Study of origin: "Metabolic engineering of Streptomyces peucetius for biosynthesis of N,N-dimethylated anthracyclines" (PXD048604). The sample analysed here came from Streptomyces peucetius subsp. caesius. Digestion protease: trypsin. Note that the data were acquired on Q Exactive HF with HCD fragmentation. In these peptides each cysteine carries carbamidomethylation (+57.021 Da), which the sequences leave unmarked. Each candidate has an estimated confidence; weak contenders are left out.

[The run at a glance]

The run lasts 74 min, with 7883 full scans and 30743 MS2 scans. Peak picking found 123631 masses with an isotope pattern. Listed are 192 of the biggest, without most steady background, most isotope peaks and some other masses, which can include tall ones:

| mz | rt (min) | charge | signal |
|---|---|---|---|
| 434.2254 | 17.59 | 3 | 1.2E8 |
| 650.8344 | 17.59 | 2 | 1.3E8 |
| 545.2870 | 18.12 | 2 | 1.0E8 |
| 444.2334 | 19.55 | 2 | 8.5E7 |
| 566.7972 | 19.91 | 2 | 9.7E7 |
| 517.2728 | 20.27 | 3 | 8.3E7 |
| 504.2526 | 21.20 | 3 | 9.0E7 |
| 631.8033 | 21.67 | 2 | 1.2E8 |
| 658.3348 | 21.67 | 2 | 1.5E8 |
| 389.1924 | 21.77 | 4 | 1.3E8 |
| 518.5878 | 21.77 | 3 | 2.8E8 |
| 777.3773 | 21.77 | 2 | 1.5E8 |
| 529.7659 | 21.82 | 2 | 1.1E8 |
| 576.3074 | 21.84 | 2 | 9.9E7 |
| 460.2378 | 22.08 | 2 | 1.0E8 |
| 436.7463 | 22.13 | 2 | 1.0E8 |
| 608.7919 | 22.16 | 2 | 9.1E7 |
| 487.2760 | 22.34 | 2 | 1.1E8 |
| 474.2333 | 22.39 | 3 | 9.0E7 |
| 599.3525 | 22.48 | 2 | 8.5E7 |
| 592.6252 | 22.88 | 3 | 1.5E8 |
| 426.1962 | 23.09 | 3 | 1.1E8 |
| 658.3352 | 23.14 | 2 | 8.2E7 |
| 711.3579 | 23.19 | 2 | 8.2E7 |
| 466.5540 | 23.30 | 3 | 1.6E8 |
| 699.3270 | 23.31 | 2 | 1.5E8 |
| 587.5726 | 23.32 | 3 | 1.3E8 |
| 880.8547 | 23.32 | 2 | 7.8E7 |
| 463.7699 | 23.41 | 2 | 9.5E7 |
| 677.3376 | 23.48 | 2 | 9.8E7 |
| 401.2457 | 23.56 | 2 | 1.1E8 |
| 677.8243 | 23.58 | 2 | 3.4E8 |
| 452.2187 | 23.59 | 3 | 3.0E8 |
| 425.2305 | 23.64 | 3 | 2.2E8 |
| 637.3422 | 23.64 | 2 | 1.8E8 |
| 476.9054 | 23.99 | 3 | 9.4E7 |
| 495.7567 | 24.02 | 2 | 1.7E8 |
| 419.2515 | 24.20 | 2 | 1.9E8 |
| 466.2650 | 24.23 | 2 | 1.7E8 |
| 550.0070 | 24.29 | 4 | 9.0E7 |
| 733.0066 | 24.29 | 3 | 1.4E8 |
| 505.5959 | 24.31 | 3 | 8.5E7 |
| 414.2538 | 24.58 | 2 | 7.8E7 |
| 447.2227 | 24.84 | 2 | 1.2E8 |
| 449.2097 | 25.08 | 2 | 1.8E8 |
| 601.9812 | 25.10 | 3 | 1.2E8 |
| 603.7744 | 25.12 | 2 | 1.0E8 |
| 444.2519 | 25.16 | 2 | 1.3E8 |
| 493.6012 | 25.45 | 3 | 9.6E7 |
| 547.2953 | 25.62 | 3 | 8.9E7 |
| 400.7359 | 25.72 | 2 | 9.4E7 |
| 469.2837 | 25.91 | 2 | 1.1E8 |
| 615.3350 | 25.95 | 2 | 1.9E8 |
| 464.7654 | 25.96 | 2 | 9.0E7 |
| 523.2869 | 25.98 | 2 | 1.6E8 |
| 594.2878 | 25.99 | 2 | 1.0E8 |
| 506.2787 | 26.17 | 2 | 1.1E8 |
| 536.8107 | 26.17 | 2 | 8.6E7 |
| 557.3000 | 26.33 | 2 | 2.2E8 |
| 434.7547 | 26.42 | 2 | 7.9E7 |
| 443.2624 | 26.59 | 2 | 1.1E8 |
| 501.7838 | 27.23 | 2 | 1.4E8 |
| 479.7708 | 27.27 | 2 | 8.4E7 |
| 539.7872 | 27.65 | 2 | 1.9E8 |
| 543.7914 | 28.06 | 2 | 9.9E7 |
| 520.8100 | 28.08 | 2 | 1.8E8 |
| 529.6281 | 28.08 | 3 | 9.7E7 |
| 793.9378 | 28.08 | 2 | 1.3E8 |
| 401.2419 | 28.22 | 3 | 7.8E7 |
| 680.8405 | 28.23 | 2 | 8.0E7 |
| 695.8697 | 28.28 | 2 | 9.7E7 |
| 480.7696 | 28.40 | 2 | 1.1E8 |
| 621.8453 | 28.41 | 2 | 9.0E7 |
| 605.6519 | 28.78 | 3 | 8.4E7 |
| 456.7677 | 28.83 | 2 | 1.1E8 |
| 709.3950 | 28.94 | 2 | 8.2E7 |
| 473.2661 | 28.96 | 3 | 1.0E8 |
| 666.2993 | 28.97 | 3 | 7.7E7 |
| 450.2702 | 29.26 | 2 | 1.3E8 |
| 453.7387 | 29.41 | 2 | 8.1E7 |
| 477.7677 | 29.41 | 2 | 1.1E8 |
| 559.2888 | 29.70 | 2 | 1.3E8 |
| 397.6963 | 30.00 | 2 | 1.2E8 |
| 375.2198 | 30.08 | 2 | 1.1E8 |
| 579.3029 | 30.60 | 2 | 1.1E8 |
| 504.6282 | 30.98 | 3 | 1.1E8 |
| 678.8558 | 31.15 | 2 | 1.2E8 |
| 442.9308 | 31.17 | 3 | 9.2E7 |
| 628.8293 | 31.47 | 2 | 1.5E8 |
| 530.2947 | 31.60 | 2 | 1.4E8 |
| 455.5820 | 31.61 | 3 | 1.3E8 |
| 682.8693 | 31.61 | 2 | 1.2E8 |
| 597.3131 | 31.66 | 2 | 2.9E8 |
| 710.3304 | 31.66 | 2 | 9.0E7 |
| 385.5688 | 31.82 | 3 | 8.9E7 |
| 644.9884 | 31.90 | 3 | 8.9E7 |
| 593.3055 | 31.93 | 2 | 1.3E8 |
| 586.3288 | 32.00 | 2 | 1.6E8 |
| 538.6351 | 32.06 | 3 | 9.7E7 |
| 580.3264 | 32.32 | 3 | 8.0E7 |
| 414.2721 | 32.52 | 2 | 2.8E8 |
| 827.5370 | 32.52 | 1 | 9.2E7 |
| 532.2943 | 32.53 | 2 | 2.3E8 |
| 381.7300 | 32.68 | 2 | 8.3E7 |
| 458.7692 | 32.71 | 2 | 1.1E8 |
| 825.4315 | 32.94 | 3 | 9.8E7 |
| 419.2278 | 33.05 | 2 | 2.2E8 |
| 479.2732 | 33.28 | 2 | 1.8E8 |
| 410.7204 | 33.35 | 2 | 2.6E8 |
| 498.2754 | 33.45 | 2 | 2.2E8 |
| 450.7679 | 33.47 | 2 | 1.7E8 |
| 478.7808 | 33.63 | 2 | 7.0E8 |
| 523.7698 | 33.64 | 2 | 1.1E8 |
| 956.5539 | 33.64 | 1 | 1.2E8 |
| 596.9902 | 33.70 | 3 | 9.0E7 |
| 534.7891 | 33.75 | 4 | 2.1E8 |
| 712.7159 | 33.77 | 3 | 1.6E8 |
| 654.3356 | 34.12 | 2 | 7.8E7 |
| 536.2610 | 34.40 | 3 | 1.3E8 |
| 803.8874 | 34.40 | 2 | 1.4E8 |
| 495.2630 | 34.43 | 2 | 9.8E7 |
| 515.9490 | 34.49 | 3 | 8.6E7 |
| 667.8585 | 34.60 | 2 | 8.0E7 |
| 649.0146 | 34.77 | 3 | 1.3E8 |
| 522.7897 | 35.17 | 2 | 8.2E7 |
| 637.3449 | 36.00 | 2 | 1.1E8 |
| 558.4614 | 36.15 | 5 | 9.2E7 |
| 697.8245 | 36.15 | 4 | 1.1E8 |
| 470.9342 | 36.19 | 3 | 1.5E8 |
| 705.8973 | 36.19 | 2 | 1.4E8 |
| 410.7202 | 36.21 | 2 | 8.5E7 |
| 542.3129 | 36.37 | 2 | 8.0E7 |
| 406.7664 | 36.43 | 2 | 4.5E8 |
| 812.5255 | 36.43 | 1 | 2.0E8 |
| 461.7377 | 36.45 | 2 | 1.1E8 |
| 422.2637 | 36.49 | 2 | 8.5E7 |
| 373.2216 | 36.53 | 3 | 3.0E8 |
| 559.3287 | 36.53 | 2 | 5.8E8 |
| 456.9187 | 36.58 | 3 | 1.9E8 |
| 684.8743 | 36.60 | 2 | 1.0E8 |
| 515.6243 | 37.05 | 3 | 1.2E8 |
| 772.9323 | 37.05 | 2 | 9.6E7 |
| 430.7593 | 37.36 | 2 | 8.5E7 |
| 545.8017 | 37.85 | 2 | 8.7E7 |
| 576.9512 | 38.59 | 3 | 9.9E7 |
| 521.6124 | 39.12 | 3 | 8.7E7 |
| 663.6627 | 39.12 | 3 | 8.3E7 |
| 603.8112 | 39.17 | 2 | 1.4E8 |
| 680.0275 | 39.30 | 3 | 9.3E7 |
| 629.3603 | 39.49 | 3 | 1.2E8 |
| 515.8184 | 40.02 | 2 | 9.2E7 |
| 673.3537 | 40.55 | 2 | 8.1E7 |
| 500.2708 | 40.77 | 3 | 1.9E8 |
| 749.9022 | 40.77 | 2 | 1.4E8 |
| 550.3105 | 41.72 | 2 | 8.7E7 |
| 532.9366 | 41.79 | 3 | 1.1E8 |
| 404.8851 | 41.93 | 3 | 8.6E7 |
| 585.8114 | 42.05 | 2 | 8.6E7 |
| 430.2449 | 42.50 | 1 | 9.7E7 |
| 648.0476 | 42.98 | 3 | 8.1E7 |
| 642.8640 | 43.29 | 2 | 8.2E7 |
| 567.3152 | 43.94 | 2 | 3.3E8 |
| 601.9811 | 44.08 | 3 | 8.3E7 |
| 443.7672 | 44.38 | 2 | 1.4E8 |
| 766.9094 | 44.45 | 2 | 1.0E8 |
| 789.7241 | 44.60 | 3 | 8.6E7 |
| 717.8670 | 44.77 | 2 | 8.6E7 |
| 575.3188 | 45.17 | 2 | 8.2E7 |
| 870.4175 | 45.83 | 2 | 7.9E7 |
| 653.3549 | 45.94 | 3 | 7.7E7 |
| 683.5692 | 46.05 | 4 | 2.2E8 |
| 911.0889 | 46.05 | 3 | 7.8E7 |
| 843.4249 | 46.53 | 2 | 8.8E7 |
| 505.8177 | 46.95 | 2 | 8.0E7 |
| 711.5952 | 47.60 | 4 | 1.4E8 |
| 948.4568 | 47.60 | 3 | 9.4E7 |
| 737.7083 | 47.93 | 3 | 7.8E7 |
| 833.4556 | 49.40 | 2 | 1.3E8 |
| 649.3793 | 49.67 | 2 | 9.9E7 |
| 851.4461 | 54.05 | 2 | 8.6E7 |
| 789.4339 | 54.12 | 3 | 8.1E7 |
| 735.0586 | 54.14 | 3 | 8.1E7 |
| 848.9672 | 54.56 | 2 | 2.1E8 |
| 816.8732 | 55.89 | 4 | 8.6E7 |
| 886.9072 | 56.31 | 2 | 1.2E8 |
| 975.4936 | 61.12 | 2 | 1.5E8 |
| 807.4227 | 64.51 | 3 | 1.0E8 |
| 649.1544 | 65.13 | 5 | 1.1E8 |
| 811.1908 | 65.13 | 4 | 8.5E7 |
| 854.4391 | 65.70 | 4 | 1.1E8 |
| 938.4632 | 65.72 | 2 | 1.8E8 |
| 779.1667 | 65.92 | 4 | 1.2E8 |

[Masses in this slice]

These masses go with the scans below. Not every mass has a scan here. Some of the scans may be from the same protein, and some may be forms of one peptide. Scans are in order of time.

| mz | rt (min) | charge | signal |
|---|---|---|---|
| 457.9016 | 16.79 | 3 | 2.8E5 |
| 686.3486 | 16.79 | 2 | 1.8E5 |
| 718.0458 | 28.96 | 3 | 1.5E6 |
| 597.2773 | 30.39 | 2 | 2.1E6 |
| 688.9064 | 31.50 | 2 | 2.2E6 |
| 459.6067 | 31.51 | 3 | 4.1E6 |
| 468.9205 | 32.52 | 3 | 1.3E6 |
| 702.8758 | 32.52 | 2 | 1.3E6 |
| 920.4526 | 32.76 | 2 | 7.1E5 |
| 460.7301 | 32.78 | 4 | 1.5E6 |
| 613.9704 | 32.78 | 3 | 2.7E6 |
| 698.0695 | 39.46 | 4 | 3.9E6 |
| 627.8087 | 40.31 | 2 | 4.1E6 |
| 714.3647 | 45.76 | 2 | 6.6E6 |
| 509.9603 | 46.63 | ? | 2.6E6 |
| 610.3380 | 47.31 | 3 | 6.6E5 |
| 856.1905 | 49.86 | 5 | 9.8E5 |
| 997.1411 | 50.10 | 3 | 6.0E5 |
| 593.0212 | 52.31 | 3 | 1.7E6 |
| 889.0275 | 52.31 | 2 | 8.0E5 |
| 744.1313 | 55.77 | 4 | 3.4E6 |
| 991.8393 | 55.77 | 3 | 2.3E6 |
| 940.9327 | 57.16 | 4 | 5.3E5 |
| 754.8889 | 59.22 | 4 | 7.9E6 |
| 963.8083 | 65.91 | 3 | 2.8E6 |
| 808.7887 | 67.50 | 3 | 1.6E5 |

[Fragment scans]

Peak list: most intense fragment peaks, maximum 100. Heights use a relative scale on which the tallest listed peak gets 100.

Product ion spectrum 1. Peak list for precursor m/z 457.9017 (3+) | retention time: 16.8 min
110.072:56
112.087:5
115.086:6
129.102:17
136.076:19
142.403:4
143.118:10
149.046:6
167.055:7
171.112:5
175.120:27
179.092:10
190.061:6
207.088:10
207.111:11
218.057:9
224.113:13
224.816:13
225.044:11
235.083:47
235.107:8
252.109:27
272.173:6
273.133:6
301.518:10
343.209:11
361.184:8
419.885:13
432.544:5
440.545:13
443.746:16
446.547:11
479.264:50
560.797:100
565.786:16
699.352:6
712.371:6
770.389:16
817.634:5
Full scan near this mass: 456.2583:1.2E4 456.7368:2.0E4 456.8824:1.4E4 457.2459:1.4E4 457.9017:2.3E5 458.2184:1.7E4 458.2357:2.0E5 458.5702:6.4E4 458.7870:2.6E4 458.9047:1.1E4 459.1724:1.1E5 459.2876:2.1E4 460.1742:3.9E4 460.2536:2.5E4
Suggested sequence: NHYAVAAQRGER
Match confidence: 0.90
Identified fragments: 110.072 Imm-H; 112.087 Imm-R-NH3; 136.076 Imm-Y; 143.118 int AV-CO; 171.112 int AV; 175.120 y1; 207.111 int YA-CO; 224.113 a2; 235.083 b2-NH3; 235.107 int YA; 252.109 b2; 361.184 y3; 419.885 y11(3+); 443.746 y8(2+); 479.264 y9(2+); 560.797 y10(2+); 699.352 y6-NH3; 770.389 y7-NH3

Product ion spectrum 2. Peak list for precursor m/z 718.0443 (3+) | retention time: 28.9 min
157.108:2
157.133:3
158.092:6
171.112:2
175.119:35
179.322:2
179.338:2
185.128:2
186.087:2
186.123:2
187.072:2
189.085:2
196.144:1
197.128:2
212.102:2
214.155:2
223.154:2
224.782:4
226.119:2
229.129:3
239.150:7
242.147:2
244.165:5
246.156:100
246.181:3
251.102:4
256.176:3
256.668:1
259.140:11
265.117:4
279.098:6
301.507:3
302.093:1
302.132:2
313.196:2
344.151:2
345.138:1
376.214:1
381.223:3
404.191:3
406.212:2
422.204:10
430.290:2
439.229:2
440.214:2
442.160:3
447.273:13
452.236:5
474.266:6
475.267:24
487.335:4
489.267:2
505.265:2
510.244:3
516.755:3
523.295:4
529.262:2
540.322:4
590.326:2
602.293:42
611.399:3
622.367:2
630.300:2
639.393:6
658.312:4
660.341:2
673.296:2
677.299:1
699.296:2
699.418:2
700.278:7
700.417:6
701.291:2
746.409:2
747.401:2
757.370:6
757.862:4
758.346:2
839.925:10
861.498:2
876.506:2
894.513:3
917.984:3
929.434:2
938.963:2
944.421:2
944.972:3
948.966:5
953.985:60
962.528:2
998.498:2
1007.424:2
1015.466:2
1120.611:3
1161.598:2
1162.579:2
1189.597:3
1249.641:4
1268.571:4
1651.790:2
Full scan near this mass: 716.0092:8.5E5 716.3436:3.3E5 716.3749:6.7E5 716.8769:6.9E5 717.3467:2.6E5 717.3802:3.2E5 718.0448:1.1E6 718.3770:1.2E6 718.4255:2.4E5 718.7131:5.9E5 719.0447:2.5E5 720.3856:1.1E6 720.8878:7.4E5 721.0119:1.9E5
Suggested sequence: VRGQVVPASPEESRADLDAR
Match confidence: 0.99
Identified fragments: 157.108 y1-H2O; 158.092 y1-NH3; 175.119 y1; 186.087 int GQ; 187.072 int AD; 197.128 int VP; 229.129 y2-NH3; 239.150 b2-NH3; 246.156 y2; 256.176 b2; 313.196 b3; 344.151 y3-NH3; 452.236 y8(2+); 474.266 y4; 516.755 y9(2+); 523.295 b5-NH3; 540.322 b5; 611.399 a6; 622.367 b6-NH3; 639.393 b6; 660.341 y6; 757.370 y14(2+); 839.925 b16(2+); 876.506 b9-H2O; 894.513 b9; 944.972 b18-H2O(2+); 948.966 y18(2+); 953.985 b18(2+); 1015.466 y9-NH3; 1120.611 b11; 1249.641 b12

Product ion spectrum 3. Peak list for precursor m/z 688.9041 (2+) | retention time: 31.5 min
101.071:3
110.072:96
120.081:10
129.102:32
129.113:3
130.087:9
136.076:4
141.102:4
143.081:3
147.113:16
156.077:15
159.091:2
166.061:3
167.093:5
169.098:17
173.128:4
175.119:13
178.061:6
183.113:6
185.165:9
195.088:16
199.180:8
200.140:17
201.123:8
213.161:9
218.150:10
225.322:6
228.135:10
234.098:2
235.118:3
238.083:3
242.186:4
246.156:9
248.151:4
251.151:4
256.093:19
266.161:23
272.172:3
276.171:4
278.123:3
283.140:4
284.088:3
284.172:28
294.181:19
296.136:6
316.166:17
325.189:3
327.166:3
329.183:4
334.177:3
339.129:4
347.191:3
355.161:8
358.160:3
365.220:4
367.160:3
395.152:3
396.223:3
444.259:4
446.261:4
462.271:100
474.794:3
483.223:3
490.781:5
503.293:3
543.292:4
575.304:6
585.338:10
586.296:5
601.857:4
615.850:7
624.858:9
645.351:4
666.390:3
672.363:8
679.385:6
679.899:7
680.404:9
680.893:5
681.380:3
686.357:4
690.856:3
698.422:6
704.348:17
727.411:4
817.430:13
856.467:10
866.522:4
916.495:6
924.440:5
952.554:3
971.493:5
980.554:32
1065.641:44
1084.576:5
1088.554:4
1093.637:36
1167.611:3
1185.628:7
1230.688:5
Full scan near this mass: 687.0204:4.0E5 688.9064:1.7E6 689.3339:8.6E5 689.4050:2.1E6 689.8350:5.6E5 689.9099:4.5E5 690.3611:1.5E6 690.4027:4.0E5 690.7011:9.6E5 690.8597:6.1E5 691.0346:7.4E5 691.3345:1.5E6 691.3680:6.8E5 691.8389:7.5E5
Suggested sequence: VTLDRIPANIHK
Match confidence: 0.99
Identified fragments: 110.072 Imm-H; 129.102 y1-H2O; 129.113 Imm-R; 130.087 y1-NH3; 147.113 y1; 173.128 a2; 183.113 b2-H2O; 201.123 b2; 266.161 y2-H2O; 283.140 int PAN; 284.172 y2; 396.223 int IPAN; 474.794 y8(2+); 490.781 b9(2+); 585.338 b5; 615.850 b11(2+); 679.385 y6; 679.899 precursor-H2O(2+); 680.404 precursor-H2O(2+) M+1; 698.422 b6; 866.522 b8; 952.554 a9; 980.554 b9; 1065.641 a10; 1093.637 b10; 1230.688 b11

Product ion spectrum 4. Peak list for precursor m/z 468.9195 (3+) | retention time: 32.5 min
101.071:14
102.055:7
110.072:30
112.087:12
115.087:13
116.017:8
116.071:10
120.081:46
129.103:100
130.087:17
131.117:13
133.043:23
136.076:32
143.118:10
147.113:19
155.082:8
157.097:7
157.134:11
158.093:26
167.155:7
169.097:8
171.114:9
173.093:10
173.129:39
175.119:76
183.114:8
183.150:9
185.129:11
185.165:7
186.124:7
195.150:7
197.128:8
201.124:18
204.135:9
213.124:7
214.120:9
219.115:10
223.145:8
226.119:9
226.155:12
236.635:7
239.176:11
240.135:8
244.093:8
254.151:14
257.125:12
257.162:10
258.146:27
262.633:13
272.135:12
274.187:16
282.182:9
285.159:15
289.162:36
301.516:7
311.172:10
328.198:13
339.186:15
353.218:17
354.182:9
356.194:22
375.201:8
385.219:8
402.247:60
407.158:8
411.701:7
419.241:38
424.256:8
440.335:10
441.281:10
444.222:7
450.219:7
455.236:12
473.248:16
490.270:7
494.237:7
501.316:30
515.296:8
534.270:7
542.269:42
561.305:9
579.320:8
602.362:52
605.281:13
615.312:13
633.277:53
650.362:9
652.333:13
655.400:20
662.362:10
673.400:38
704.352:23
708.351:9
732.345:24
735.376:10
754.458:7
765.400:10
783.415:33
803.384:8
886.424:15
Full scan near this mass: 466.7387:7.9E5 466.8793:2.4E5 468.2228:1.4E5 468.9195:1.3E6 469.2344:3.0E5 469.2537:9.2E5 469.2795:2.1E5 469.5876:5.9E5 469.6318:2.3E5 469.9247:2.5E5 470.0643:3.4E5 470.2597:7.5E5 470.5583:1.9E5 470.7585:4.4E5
Suggested sequence: RGASTCVATVLGGR
Match confidence: 0.95
Identified fragments: 112.087 Imm-R-NH3; 133.043 Imm-C(cam); 158.093 y1-NH3; 175.119 y1; 272.135 y3-NH3; 289.162 y3; 328.198 y7-H2O(2+); 385.219 y4-NH3; 402.247 y4; 455.236 b5-H2O; 473.248 b5; 501.316 y5; 602.362 y6; 605.281 a6; 633.277 b6; 673.400 y7; 704.352 a7; 732.345 b7; 754.458 y8-H2O; 803.384 b8; 886.424 b9-H2O

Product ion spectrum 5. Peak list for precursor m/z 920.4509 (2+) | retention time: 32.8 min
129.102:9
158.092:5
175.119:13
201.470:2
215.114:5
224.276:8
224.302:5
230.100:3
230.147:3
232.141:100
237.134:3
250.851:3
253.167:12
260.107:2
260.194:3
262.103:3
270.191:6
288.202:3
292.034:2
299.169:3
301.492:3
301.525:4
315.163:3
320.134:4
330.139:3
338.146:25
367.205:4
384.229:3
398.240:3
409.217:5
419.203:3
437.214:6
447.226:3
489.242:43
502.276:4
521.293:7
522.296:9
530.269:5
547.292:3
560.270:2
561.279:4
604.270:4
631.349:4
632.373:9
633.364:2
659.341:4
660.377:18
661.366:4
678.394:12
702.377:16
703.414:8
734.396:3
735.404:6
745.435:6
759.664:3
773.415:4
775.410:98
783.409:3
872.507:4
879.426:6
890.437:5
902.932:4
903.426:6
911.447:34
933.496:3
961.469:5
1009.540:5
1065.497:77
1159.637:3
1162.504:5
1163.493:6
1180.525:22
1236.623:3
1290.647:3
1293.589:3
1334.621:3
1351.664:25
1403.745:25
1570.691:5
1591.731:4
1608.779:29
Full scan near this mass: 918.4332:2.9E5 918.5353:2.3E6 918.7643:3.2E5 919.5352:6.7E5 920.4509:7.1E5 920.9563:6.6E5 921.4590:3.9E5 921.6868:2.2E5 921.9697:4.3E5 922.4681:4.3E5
Suggested sequence: LRNYIN(+0.98)GEFKDAADGR
Match confidence: 0.90
Identified fragments: 158.092 y1-NH3; 175.119 y1; 215.114 y2-NH3; 232.141 y2; 253.167 b2-NH3; 270.191 b2; 315.163 int KDA; 330.139 y3-NH3; 367.205 b3-NH3; 384.229 b3; 489.242 y5; 530.269 b4-NH3; 547.292 b4; 604.270 y6; 660.377 b5; 775.410 b6; 879.426 y8; 911.447 precursor-H2O(2+); 961.469 b8; 1065.497 y10; 1162.504 y11-H2O; 1163.493 y11-NH3; 1180.525 y11; 1236.623 b10; 1293.589 y12; 1334.621 b11-NH3; 1351.664 b11; 1570.691 y14; 1591.731 b14-NH3; 1608.779 b14

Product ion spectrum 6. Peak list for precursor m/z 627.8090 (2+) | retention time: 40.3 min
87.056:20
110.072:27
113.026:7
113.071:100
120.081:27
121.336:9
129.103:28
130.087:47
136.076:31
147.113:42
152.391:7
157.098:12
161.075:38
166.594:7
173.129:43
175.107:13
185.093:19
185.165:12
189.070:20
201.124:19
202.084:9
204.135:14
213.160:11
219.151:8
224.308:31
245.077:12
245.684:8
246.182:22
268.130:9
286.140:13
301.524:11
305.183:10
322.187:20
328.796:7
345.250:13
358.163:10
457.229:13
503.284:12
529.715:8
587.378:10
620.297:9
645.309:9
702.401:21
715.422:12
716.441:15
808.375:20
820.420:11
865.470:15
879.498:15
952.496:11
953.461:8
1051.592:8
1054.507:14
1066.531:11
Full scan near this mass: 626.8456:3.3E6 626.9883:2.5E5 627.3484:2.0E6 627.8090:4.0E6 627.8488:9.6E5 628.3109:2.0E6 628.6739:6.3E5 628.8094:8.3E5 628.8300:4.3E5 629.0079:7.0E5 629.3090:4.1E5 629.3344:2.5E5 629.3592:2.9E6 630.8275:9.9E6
Suggested sequence: GMNSYDELVVK
Match confidence: 0.99
Identified fragments: 87.056 Imm-N; 129.103 y1-H2O; 130.087 y1-NH3; 136.076 Imm-Y; 147.113 y1; 161.075 a2; 189.070 b2; 246.182 y2; 345.250 y3; 358.163 int DEL; 457.229 int DELV; 587.378 y5; 702.401 y6; 865.470 y7; 952.496 y8; 1066.531 y9

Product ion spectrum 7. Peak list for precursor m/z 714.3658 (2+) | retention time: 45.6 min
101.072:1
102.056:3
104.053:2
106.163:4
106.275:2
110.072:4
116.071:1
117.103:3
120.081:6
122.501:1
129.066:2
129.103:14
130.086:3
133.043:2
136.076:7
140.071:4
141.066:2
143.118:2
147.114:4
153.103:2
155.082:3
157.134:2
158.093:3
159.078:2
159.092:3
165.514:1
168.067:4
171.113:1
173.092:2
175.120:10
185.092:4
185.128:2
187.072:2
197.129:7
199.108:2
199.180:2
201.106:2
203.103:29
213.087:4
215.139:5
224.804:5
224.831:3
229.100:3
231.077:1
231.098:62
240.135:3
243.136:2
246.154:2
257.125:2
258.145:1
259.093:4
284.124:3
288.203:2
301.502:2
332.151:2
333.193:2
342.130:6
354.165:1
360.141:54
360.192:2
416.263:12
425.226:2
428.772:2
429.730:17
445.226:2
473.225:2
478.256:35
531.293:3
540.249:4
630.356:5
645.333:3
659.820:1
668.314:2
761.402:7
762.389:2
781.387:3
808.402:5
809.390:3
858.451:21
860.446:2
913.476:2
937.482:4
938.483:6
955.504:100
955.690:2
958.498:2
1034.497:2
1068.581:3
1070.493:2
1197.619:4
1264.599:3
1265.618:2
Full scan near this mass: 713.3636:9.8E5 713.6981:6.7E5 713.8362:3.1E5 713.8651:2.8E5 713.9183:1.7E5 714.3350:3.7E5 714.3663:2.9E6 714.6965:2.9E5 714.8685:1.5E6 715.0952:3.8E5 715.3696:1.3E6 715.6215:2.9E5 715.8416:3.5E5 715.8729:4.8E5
Suggested sequence: TEEIPPMVDQIR
Match confidence: 0.99
Identified fragments: 101.072 Imm-Q; 102.056 Imm-E; 104.053 Imm-M; 158.093 y1-NH3; 175.120 y1; 201.106 int PM-CO; 203.103 a2; 213.087 b2-H2O; 215.139 int EI-CO; 229.100 int PM; 231.098 b2; 243.136 int EI; 259.093 int EE; 288.203 y2; 332.151 a3; 342.130 b3-H2O; 360.141 b3; 416.263 y3; 429.730 y7(2+); 445.226 a4; 473.225 b4; 478.256 y8(2+); 531.293 y4; 540.249 int PPMVD; 630.356 y5; 761.402 y6; 858.451 y7; 937.482 y8-H2O; 938.483 y8-NH3; 955.504 y8; 1068.581 y9; 1197.619 y10

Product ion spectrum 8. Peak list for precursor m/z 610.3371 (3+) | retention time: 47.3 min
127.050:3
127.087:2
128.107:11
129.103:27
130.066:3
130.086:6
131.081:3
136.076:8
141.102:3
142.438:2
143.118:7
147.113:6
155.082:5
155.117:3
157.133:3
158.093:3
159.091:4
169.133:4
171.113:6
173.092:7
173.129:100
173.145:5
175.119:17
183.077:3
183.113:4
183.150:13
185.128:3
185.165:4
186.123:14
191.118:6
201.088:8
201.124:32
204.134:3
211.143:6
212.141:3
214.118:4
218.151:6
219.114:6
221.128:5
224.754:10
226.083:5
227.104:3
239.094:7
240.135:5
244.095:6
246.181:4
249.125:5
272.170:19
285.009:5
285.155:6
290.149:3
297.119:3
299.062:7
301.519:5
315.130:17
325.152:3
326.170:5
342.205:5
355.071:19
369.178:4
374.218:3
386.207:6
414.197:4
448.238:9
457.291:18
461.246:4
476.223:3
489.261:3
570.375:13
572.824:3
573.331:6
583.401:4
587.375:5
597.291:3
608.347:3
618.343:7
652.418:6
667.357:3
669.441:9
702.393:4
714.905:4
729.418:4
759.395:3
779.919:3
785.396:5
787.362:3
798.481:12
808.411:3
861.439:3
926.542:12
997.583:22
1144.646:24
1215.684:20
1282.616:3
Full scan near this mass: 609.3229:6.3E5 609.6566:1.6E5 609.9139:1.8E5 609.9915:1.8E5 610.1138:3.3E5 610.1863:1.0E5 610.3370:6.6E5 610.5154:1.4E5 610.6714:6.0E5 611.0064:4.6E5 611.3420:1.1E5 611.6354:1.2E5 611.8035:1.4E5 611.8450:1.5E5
Suggested sequence: TVAENVAFAQEVIGKPR
Match confidence: 0.99
Identified fragments: 143.118 int VA-CO; 158.093 y1-NH3; 171.113 int VA; 173.092 int AE-CO; 173.129 a2; 175.119 y1; 183.077 int AE-H2O; 183.113 b2-H2O; 186.123 int GK; 191.118 int AF-CO; 201.088 int AE; 201.124 b2; 214.118 int NV; 219.114 int AF; 226.083 int EN-H2O; 244.095 int EN; 272.170 y2; 285.155 int NVA; 290.149 int AFA; 297.119 int AEN-H2O; 315.130 int AEN; 342.205 int EVI; 414.197 int VAEN; 457.291 y4; 570.375 y5; 572.824 y10(2+); 597.291 b6-NH3; 608.347 y11(2+); 652.418 y6-NH3; 669.441 y6; 714.905 y13(2+); 798.481 y7; 926.542 y8; 997.583 y9; 1144.646 y10; 1215.684 y11

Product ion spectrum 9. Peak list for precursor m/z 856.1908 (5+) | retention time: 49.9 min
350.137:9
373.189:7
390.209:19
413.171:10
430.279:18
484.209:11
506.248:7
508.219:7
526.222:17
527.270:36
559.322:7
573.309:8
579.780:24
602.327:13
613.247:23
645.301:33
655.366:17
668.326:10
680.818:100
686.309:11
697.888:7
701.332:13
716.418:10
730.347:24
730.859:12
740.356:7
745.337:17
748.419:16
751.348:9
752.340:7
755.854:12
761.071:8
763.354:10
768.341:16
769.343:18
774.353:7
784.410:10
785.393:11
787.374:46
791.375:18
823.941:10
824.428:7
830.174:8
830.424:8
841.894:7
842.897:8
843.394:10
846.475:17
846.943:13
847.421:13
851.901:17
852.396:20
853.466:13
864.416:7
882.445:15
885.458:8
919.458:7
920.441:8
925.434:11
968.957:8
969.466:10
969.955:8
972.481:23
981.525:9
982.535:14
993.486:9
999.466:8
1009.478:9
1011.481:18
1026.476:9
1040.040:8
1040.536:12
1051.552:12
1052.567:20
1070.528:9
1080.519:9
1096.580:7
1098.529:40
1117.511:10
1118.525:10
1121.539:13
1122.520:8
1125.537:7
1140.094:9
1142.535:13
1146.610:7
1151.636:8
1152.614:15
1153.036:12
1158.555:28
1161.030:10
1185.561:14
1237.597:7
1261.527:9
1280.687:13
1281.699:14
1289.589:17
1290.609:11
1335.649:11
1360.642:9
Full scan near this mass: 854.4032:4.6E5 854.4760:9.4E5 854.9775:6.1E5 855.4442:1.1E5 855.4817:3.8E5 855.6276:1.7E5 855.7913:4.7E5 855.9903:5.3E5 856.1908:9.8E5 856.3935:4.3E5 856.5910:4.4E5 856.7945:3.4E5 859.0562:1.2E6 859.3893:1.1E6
Suggested sequence: unassigned

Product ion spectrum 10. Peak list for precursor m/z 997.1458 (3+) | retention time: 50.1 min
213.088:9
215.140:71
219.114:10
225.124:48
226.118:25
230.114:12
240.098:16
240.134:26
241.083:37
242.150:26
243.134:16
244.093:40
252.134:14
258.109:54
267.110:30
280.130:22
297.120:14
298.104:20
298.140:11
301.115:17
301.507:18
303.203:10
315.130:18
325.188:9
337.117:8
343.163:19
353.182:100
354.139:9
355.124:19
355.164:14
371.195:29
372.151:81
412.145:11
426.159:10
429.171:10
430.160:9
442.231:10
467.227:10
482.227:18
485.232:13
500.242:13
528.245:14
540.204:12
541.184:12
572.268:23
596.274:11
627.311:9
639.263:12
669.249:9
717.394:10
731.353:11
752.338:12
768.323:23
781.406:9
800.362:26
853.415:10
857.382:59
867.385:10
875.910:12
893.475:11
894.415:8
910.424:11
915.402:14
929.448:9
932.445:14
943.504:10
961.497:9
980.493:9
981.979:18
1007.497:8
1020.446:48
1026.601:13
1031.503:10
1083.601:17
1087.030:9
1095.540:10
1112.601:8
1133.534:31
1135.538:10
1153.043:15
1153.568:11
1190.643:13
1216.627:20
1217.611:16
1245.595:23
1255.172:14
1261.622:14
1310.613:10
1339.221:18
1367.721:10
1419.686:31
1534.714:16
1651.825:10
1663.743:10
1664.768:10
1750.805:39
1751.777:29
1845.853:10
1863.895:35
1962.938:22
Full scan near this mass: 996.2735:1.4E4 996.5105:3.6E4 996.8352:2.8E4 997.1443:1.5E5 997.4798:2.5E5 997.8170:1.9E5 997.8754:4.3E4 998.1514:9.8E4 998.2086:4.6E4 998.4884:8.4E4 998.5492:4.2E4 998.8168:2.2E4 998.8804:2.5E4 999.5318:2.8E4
Suggested sequence: ELQEGGADQVVLSEDGTKIYGPMSLHES
Match confidence: 0.99
Identified fragments: 215.140 a2; 225.124 b2-H2O; 230.114 int QE-CO; 240.098 int QE-H2O; 242.150 int LQ; 243.134 b2; 244.093 int DQ; 258.109 int QE; 267.110 int HE; 297.120 int QEG-H2O; 301.115 int GGAD; 315.130 int QEG; 343.163 int DQV; 353.182 b3-H2O; 354.139 y3-H2O; 371.195 b3; 372.151 y3; 442.231 int DQVV; 467.227 y4-H2O; 482.227 b4-H2O; 485.232 y4; 500.242 b4; 572.268 y5; 596.274 b6-H2O; 800.362 y7; 857.382 y8; 867.385 y16-NH3(2+); 875.910 y16(2+); 932.445 y17(2+); 981.979 y18(2+); 1020.446 y9; 1031.503 y19(2+); 1087.030 b21-NH3(2+); 1095.540 b21(2+); 1133.534 y10; 1135.538 b22-NH3(2+); 1153.043 y21(2+); 1245.595 y24(2+); 1261.622 y11; 1419.686 y13; 1534.714 y14; 1663.743 y15; 1750.805 y16; 1845.853 y17-H2O; 1863.895 y17; 1962.938 y18

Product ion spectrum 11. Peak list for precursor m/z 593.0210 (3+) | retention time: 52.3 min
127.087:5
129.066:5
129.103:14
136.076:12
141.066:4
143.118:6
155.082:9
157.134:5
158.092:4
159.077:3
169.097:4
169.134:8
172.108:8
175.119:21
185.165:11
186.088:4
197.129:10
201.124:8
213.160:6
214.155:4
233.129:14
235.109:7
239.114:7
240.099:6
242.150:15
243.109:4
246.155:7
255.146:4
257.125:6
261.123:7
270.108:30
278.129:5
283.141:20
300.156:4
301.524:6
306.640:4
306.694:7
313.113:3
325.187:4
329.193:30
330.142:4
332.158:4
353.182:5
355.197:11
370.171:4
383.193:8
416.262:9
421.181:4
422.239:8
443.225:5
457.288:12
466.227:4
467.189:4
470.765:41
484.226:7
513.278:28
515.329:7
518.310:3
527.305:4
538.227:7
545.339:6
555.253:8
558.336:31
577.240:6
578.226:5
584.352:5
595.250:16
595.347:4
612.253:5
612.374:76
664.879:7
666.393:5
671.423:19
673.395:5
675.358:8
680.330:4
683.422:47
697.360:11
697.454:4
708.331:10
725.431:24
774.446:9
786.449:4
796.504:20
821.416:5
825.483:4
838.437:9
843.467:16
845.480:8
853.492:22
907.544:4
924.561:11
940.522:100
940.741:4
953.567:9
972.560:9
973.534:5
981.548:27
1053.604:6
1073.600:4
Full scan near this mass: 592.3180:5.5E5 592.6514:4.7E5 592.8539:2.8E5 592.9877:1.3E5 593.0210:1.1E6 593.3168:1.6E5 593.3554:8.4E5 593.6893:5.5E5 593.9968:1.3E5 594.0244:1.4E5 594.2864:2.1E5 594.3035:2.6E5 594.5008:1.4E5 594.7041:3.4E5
Suggested sequence: RLNEVIQQIAPVLQR
Match confidence: 0.99
Identified fragments: 127.087 b2-NH3(2+); 158.092 y1-NH3; 175.119 y1; 306.694 y5(2+); 416.262 y3; 513.278 b4; 515.329 y4; 666.393 y6-NH3; 683.422 y6; 725.431 b6; 796.504 y7; 853.492 b7; 907.544 y8-NH3; 924.561 y8; 981.548 b8

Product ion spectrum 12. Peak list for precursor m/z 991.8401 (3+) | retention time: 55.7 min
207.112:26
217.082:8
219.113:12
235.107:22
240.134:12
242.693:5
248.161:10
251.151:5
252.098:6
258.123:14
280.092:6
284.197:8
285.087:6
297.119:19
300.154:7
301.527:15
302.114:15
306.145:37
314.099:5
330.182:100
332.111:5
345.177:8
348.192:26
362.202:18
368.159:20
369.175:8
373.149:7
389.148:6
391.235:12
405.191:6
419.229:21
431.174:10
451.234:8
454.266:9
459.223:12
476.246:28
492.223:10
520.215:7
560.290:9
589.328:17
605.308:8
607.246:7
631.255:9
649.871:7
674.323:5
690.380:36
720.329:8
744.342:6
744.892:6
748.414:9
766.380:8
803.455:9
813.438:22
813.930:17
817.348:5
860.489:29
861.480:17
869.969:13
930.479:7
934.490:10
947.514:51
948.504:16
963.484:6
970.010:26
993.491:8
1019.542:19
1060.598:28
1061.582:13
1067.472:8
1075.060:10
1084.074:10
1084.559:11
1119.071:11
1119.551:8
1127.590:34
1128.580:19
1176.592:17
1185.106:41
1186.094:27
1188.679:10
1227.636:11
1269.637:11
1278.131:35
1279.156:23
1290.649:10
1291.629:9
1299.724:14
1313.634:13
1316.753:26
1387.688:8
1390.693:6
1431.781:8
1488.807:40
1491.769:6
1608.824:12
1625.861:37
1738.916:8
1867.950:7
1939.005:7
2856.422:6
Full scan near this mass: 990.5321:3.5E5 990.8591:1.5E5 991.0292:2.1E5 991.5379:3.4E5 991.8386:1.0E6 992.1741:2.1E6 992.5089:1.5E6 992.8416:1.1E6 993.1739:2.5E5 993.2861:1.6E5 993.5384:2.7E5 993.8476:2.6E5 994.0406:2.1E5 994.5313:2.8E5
Suggested sequence: ISFAWDSEVAEIHGDQKLSGLTLNNTK
Match confidence: 0.99
Identified fragments: 207.112 int SF-CO; 217.082 int SE; 219.113 int FA; 235.107 int SF; 248.161 y2; 251.151 int IH; 258.123 int AW; 300.154 int EVA; 302.114 int WD; 306.145 int SFA; 314.099 int DSE-H2O; 330.182 b3-H2O; 332.111 int DSE; 345.177 y3-NH3; 348.192 b3; 362.202 y3; 373.149 int AWD; 389.148 int WDS; 391.235 a4; 405.191 int FAW; 419.229 b4; 431.174 int DSEV; 459.223 y4-NH3; 476.246 y4; 492.223 int SFAW; 520.215 int FAWD; 589.328 y5; 605.308 b5; 649.871 y12-H2O(2+); 690.380 y6; 720.329 b6; 744.892 y14(2+); 803.455 y7; 813.438 y15(2+); 860.489 y8; 869.969 y16(2+); 930.479 y9-NH3; 934.490 y17(2+); 947.514 y9; 970.010 y18(2+); 1019.542 y19(2+); 1060.598 y10; 1075.060 y20-H2O(2+); 1084.074 y20(2+); 1119.071 y21-NH3(2+); 1127.590 y21(2+); 1176.592 y22-NH3(2+); 1185.106 y22(2+); 1188.679 y11; 1269.637 y23-NH3(2+); 1278.131 y23(2+); 1299.724 y12-NH3; 1313.634 y24(2+); 1316.753 y12; 1431.781 y13; 1488.807 y14; 1608.824 y15-NH3; 1625.861 y15; 1738.916 y16; 1939.005 y18

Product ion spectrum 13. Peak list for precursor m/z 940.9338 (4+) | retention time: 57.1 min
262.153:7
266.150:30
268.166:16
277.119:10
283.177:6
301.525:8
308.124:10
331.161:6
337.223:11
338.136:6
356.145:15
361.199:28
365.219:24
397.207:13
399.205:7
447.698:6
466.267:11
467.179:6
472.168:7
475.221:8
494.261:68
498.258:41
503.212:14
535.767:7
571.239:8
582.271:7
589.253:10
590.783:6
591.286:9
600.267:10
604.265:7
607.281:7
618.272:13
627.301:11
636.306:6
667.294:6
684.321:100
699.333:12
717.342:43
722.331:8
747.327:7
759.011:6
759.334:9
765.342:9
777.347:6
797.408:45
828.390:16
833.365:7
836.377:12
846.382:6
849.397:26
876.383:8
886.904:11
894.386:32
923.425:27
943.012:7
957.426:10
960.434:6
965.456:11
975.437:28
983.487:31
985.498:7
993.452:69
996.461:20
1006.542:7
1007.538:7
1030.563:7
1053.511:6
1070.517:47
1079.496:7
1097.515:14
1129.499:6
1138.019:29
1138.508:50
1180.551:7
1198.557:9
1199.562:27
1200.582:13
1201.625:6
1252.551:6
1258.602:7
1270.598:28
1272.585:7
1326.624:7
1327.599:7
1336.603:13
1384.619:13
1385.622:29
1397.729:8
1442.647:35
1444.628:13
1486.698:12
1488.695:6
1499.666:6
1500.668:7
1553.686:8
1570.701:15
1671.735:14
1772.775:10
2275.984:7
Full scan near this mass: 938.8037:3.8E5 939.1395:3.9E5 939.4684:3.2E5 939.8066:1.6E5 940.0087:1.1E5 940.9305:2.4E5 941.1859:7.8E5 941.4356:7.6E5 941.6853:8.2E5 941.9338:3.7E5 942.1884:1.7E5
Suggested sequence: FEKSDGTEVPPAVEPEEFTTQGDAESWIGEHWR
Match confidence: 0.99
Identified fragments: 266.150 int PPA; 268.166 int PAV; 277.119 b2; 331.161 int KSD; 338.136 int EPE-H2O; 356.145 int EPE; 361.199 y2; 365.219 int VPPA; 397.207 int PAVE; 399.205 y6(2+); 447.698 b8(2+); 475.221 b4-NH3; 494.261 int PPAVE; 498.258 y3; 503.212 int PEEF; 535.767 y8(2+); 591.286 y9-H2O(2+); 604.265 int PEEFT; 607.281 b5; 627.301 y4; 667.294 y5-NH3; 684.321 y5; 747.327 b7-H2O; 759.011 y19(3+); 765.342 b7; 777.347 y13-NH3(2+); 797.408 y6; 836.377 y14(2+); 876.383 b8-H2O; 886.904 y15(2+); 894.386 b8; 923.425 y24(3+); 960.434 y16(2+); 965.456 a9; 975.437 b9-H2O; 983.487 y7; 993.452 b9; 1070.517 y8; 1129.499 y19-NH3(2+); 1138.019 y19(2+); 1199.562 y9; 1258.602 b12; 1270.598 y10; 1272.585 b24-H2O(2+); 1327.599 y23-NH3(2+); 1384.619 y24(2+); 1385.622 y11; 1442.647 y12; 1486.698 b14; 1553.686 y13-NH3; 1570.701 y13; 1671.735 y14

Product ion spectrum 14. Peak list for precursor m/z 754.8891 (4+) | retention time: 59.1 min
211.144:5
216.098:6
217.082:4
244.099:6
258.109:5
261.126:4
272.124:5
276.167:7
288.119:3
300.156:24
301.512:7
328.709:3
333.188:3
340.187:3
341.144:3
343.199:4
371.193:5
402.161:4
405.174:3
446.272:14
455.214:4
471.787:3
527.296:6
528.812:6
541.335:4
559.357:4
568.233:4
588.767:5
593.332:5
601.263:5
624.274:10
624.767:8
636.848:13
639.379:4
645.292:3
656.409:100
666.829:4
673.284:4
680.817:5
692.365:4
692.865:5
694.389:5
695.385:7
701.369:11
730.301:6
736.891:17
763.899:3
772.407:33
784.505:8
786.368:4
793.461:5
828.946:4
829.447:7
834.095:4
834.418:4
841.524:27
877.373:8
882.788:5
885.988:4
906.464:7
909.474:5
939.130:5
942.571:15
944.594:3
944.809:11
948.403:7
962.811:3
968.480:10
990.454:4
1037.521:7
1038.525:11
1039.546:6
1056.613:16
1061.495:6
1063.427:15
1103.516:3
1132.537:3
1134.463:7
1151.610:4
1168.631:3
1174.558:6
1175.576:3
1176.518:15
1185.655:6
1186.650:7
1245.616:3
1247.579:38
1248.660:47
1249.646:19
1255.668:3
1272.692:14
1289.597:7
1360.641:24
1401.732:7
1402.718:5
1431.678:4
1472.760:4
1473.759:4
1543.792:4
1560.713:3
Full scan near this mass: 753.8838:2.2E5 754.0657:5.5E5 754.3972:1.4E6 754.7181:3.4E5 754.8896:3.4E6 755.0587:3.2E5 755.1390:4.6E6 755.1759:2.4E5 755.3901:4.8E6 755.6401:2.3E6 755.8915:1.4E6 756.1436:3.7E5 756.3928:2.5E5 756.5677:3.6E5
Suggested sequence: IADAFEERAEDLIAAESENTGKPIGLTR
Match confidence: 0.50
Runners-up: IADAFEERAEDLIAAESENTGKPLGLTR 0.50
Identified fragments, taking the likeliest candidate: 211.144 int PI; 216.098 int NT; 217.082 int ES; 258.109 int ADA; 272.124 int AAE; 276.167 y2; 288.119 int AES; 300.156 b3; 328.709 y6(2+); 343.199 a4; 371.193 b4; 402.161 int ENTG; 405.174 int ADAF; 446.272 y4; 471.787 y9(2+); 528.812 y10(2+); 559.357 y5; 593.332 y11(2+); 624.274 b11(2+); 636.848 y12(2+); 639.379 y6-NH3; 656.409 y6; 680.817 b12(2+); 692.365 y13-H2O(2+); 692.865 y13-NH3(2+); 701.369 y13(2+); 736.891 y14(2+); 763.899 y15-NH3(2+); 772.407 y15(2+); 784.505 y7; 828.946 y16(2+); 829.447 y16(2+) M+1; 841.524 y8; 882.788 y24(3+); 906.464 y25(3+); 942.571 y9; 944.809 y26(3+); 968.480 y27(3+); 1056.613 y10; 1132.537 b10; 1168.631 y11-NH3; 1185.655 y11; 1186.650 y11 M+1; 1255.668 y12-NH3; 1272.692 y12; 1360.641 b12; 1401.732 y13; 1472.760 y14; 1473.759 y14 M+1; 1543.792 y15

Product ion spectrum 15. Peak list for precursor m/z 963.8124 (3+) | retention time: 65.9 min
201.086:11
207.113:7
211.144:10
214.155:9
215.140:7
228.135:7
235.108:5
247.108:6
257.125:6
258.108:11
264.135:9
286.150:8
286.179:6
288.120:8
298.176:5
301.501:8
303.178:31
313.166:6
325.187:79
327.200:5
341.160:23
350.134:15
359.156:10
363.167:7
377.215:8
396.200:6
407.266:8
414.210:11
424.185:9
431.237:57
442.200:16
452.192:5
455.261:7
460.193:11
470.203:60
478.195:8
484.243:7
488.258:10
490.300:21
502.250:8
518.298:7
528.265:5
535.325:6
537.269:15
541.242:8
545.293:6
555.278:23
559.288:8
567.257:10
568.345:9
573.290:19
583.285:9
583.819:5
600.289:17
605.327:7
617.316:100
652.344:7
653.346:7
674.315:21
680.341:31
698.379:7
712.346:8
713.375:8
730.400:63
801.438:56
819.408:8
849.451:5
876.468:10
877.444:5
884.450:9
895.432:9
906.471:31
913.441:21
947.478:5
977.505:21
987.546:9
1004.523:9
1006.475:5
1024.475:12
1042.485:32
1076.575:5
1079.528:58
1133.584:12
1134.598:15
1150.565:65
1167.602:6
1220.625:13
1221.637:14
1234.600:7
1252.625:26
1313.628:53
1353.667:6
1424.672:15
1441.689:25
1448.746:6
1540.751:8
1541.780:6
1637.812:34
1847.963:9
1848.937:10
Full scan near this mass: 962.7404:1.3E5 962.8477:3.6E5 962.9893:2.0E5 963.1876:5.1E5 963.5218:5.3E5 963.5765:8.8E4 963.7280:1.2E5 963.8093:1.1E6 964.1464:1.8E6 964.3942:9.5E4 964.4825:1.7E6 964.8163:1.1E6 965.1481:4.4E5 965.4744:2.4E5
Suggested sequence: LTTGEAPGWEPLPVQYADYALWQQR
Match confidence: 0.99
Identified fragments: 201.086 int EA; 207.113 int YA-CO; 211.144 int PL; 215.140 b2; 228.135 int VQ; 235.108 int YA; 257.125 int QQ; 258.108 int GEA; 286.150 y2-NH3; 288.120 int TGE; 298.176 b3-H2O; 303.178 y2; 325.187 int PVQ; 341.160 int PGW; 350.134 int YAD; 359.156 int TGEA; 363.167 int QYA; 407.266 int PLPV; 414.210 y3-NH3; 431.237 y3; 470.203 int PGWE; 478.195 int QYAD; 484.243 b5-H2O; 502.250 b5; 535.325 int PLPVQ; 545.293 a6; 555.278 b6-H2O; 559.288 int PVQYA; 567.257 int PGWEP; 573.290 b6; 600.289 y4-NH3; 617.316 y4; 674.315 int PVQYAD; 680.341 int PGWEPL; 712.346 y11-H2O(2+); 713.375 y5-NH3; 730.400 y5; 801.438 y6; 819.408 y13(2+); 895.432 b9-H2O; 913.441 b9; 947.478 y7-NH3; 1024.475 b10-H2O; 1042.485 b10; 1079.528 y8; 1150.565 y9; 1252.625 b12; 1313.628 y10; 1424.672 y11-NH3; 1441.689 y11; 1448.746 b14; 1540.751 y12; 1637.812 y13

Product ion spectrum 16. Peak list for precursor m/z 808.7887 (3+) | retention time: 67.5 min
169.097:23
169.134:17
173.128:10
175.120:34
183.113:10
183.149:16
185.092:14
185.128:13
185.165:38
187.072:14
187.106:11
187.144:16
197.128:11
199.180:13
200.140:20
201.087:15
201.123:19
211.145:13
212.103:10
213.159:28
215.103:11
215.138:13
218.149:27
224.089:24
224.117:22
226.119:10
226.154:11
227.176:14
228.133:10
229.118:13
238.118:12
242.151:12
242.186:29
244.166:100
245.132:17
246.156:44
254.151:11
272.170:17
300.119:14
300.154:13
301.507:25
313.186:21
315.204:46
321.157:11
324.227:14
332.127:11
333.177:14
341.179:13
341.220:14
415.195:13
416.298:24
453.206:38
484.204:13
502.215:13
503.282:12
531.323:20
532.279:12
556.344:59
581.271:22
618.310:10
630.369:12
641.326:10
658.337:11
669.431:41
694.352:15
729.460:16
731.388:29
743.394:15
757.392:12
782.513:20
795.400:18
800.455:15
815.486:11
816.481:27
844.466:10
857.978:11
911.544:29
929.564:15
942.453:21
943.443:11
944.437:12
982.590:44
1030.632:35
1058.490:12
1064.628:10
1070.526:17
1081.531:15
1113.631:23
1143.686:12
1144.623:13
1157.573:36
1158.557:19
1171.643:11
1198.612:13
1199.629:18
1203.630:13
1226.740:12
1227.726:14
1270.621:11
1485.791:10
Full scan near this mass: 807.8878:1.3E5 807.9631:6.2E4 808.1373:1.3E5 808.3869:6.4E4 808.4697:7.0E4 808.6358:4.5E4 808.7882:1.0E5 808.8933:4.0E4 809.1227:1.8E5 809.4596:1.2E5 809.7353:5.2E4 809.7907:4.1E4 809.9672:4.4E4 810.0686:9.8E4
Suggested sequence: LKPSDTTPASTVLMAEIIGAIAPK
Match confidence: 0.90
Identified fragments: 226.154 y2-H2O; 242.151 int IGA; 242.186 b2; 244.166 y2; 300.119 int PSD; 300.154 int TTP; 313.186 int KPS; 315.204 y3; 332.127 int MAE; 502.215 int PSDTT; 556.344 y6; 669.431 y7; 743.394 b7; 757.392 b15(2+); 782.513 y8; 911.544 y9; 982.590 y10; 1113.631 y11

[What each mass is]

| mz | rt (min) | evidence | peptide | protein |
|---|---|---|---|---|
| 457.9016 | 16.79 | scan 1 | NHYAVAAQRGER | - |
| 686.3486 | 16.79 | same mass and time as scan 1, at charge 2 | NHYAVAAQRGER | - |
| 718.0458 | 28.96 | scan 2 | VRGQVVPASPEESRADLDAR | - |
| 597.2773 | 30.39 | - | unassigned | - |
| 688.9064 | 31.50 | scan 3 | VTLDRIPANIHK | - |
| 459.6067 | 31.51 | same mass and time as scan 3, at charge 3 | VTLDRIPANIHK | - |
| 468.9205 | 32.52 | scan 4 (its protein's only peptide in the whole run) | RGASTCVATVLGGR | Aminodeoxyfutalosine deaminase/Imidazolonepropionase-like composite domain-containing protein (A0ABY6I9M9) (rests on one peptide) |
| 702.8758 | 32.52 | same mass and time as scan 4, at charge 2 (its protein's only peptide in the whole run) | RGASTCVATVLGGR | Aminodeoxyfutalosine deaminase/Imidazolonepropionase-like composite domain-containing protein (A0ABY6I9M9) (rests on one peptide) |
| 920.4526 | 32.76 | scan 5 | LRNYIN(+0.98)GEFKDAADGR | Gamma-aminobutyraldehyde dehydrogenase (A0ABY6ICG6) |
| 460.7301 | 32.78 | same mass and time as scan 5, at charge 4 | LRNYIN(+0.98)GEFKDAADGR | Gamma-aminobutyraldehyde dehydrogenase (A0ABY6ICG6) |
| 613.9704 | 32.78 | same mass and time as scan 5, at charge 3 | LRNYIN(+0.98)GEFKDAADGR | Gamma-aminobutyraldehyde dehydrogenase (A0ABY6ICG6) |
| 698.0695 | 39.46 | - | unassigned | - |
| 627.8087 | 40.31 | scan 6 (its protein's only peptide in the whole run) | GMNSYDELVVK | ESAT-6-like protein (A0ABY6IF03) (rests on one peptide) |
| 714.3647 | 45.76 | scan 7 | TEEIPPMVDQIR | Gamma-aminobutyraldehyde dehydrogenase (A0ABY6ICG6) |
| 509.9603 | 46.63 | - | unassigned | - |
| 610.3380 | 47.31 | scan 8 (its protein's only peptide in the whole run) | TVAENVAFAQEVIGKPR | ftsE (rests on one peptide) |
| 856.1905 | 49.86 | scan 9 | unassigned | - |
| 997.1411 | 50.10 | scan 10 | ELQEGGADQVVLSEDGTKIYGPMSLHES | Mtc1 family protein (A0ABY6I4N8) |
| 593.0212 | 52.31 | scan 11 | RLNEVIQQIAPVLQR | - |
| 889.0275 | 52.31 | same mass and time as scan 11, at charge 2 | RLNEVIQQIAPVLQR | - |
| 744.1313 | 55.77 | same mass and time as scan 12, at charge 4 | ISFAWDSEVAEIHGDQKLSGLTLNNTK | - |
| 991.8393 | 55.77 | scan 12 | ISFAWDSEVAEIHGDQKLSGLTLNNTK | - |
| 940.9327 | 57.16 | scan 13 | FEKSDGTEVPPAVEPEEFTTQGDAESWIGEHWR | Mtc1 family protein (A0ABY6I4N8) |
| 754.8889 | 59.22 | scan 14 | IADAFEERAEDLIAAESENTGKPIGLTR (I or L uncertain) | Gamma-aminobutyraldehyde dehydrogenase (A0ABY6ICG6) |
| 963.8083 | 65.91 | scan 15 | LTTGEAPGWEPLPVQYADYALWQQR | - |
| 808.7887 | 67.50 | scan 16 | LKPSDTTPASTVLMAEIIGAIAPK | Gamma-aminobutyraldehyde dehydrogenase (A0ABY6ICG6) |

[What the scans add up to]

- Scans 5, 7, 14 and 16: 4 peptides of Gamma-aminobutyraldehyde dehydrogenase (OGH68_26705, A0ABY6ICG6). These scans cover residues 8-23, 76-115 and 177-200 of its 479 residues.
- Scans 10 and 13: 2 peptides of Mtc1 family protein (OGH68_09540, A0ABY6I4N8). These scans cover residues 7-67 of its 67 residues.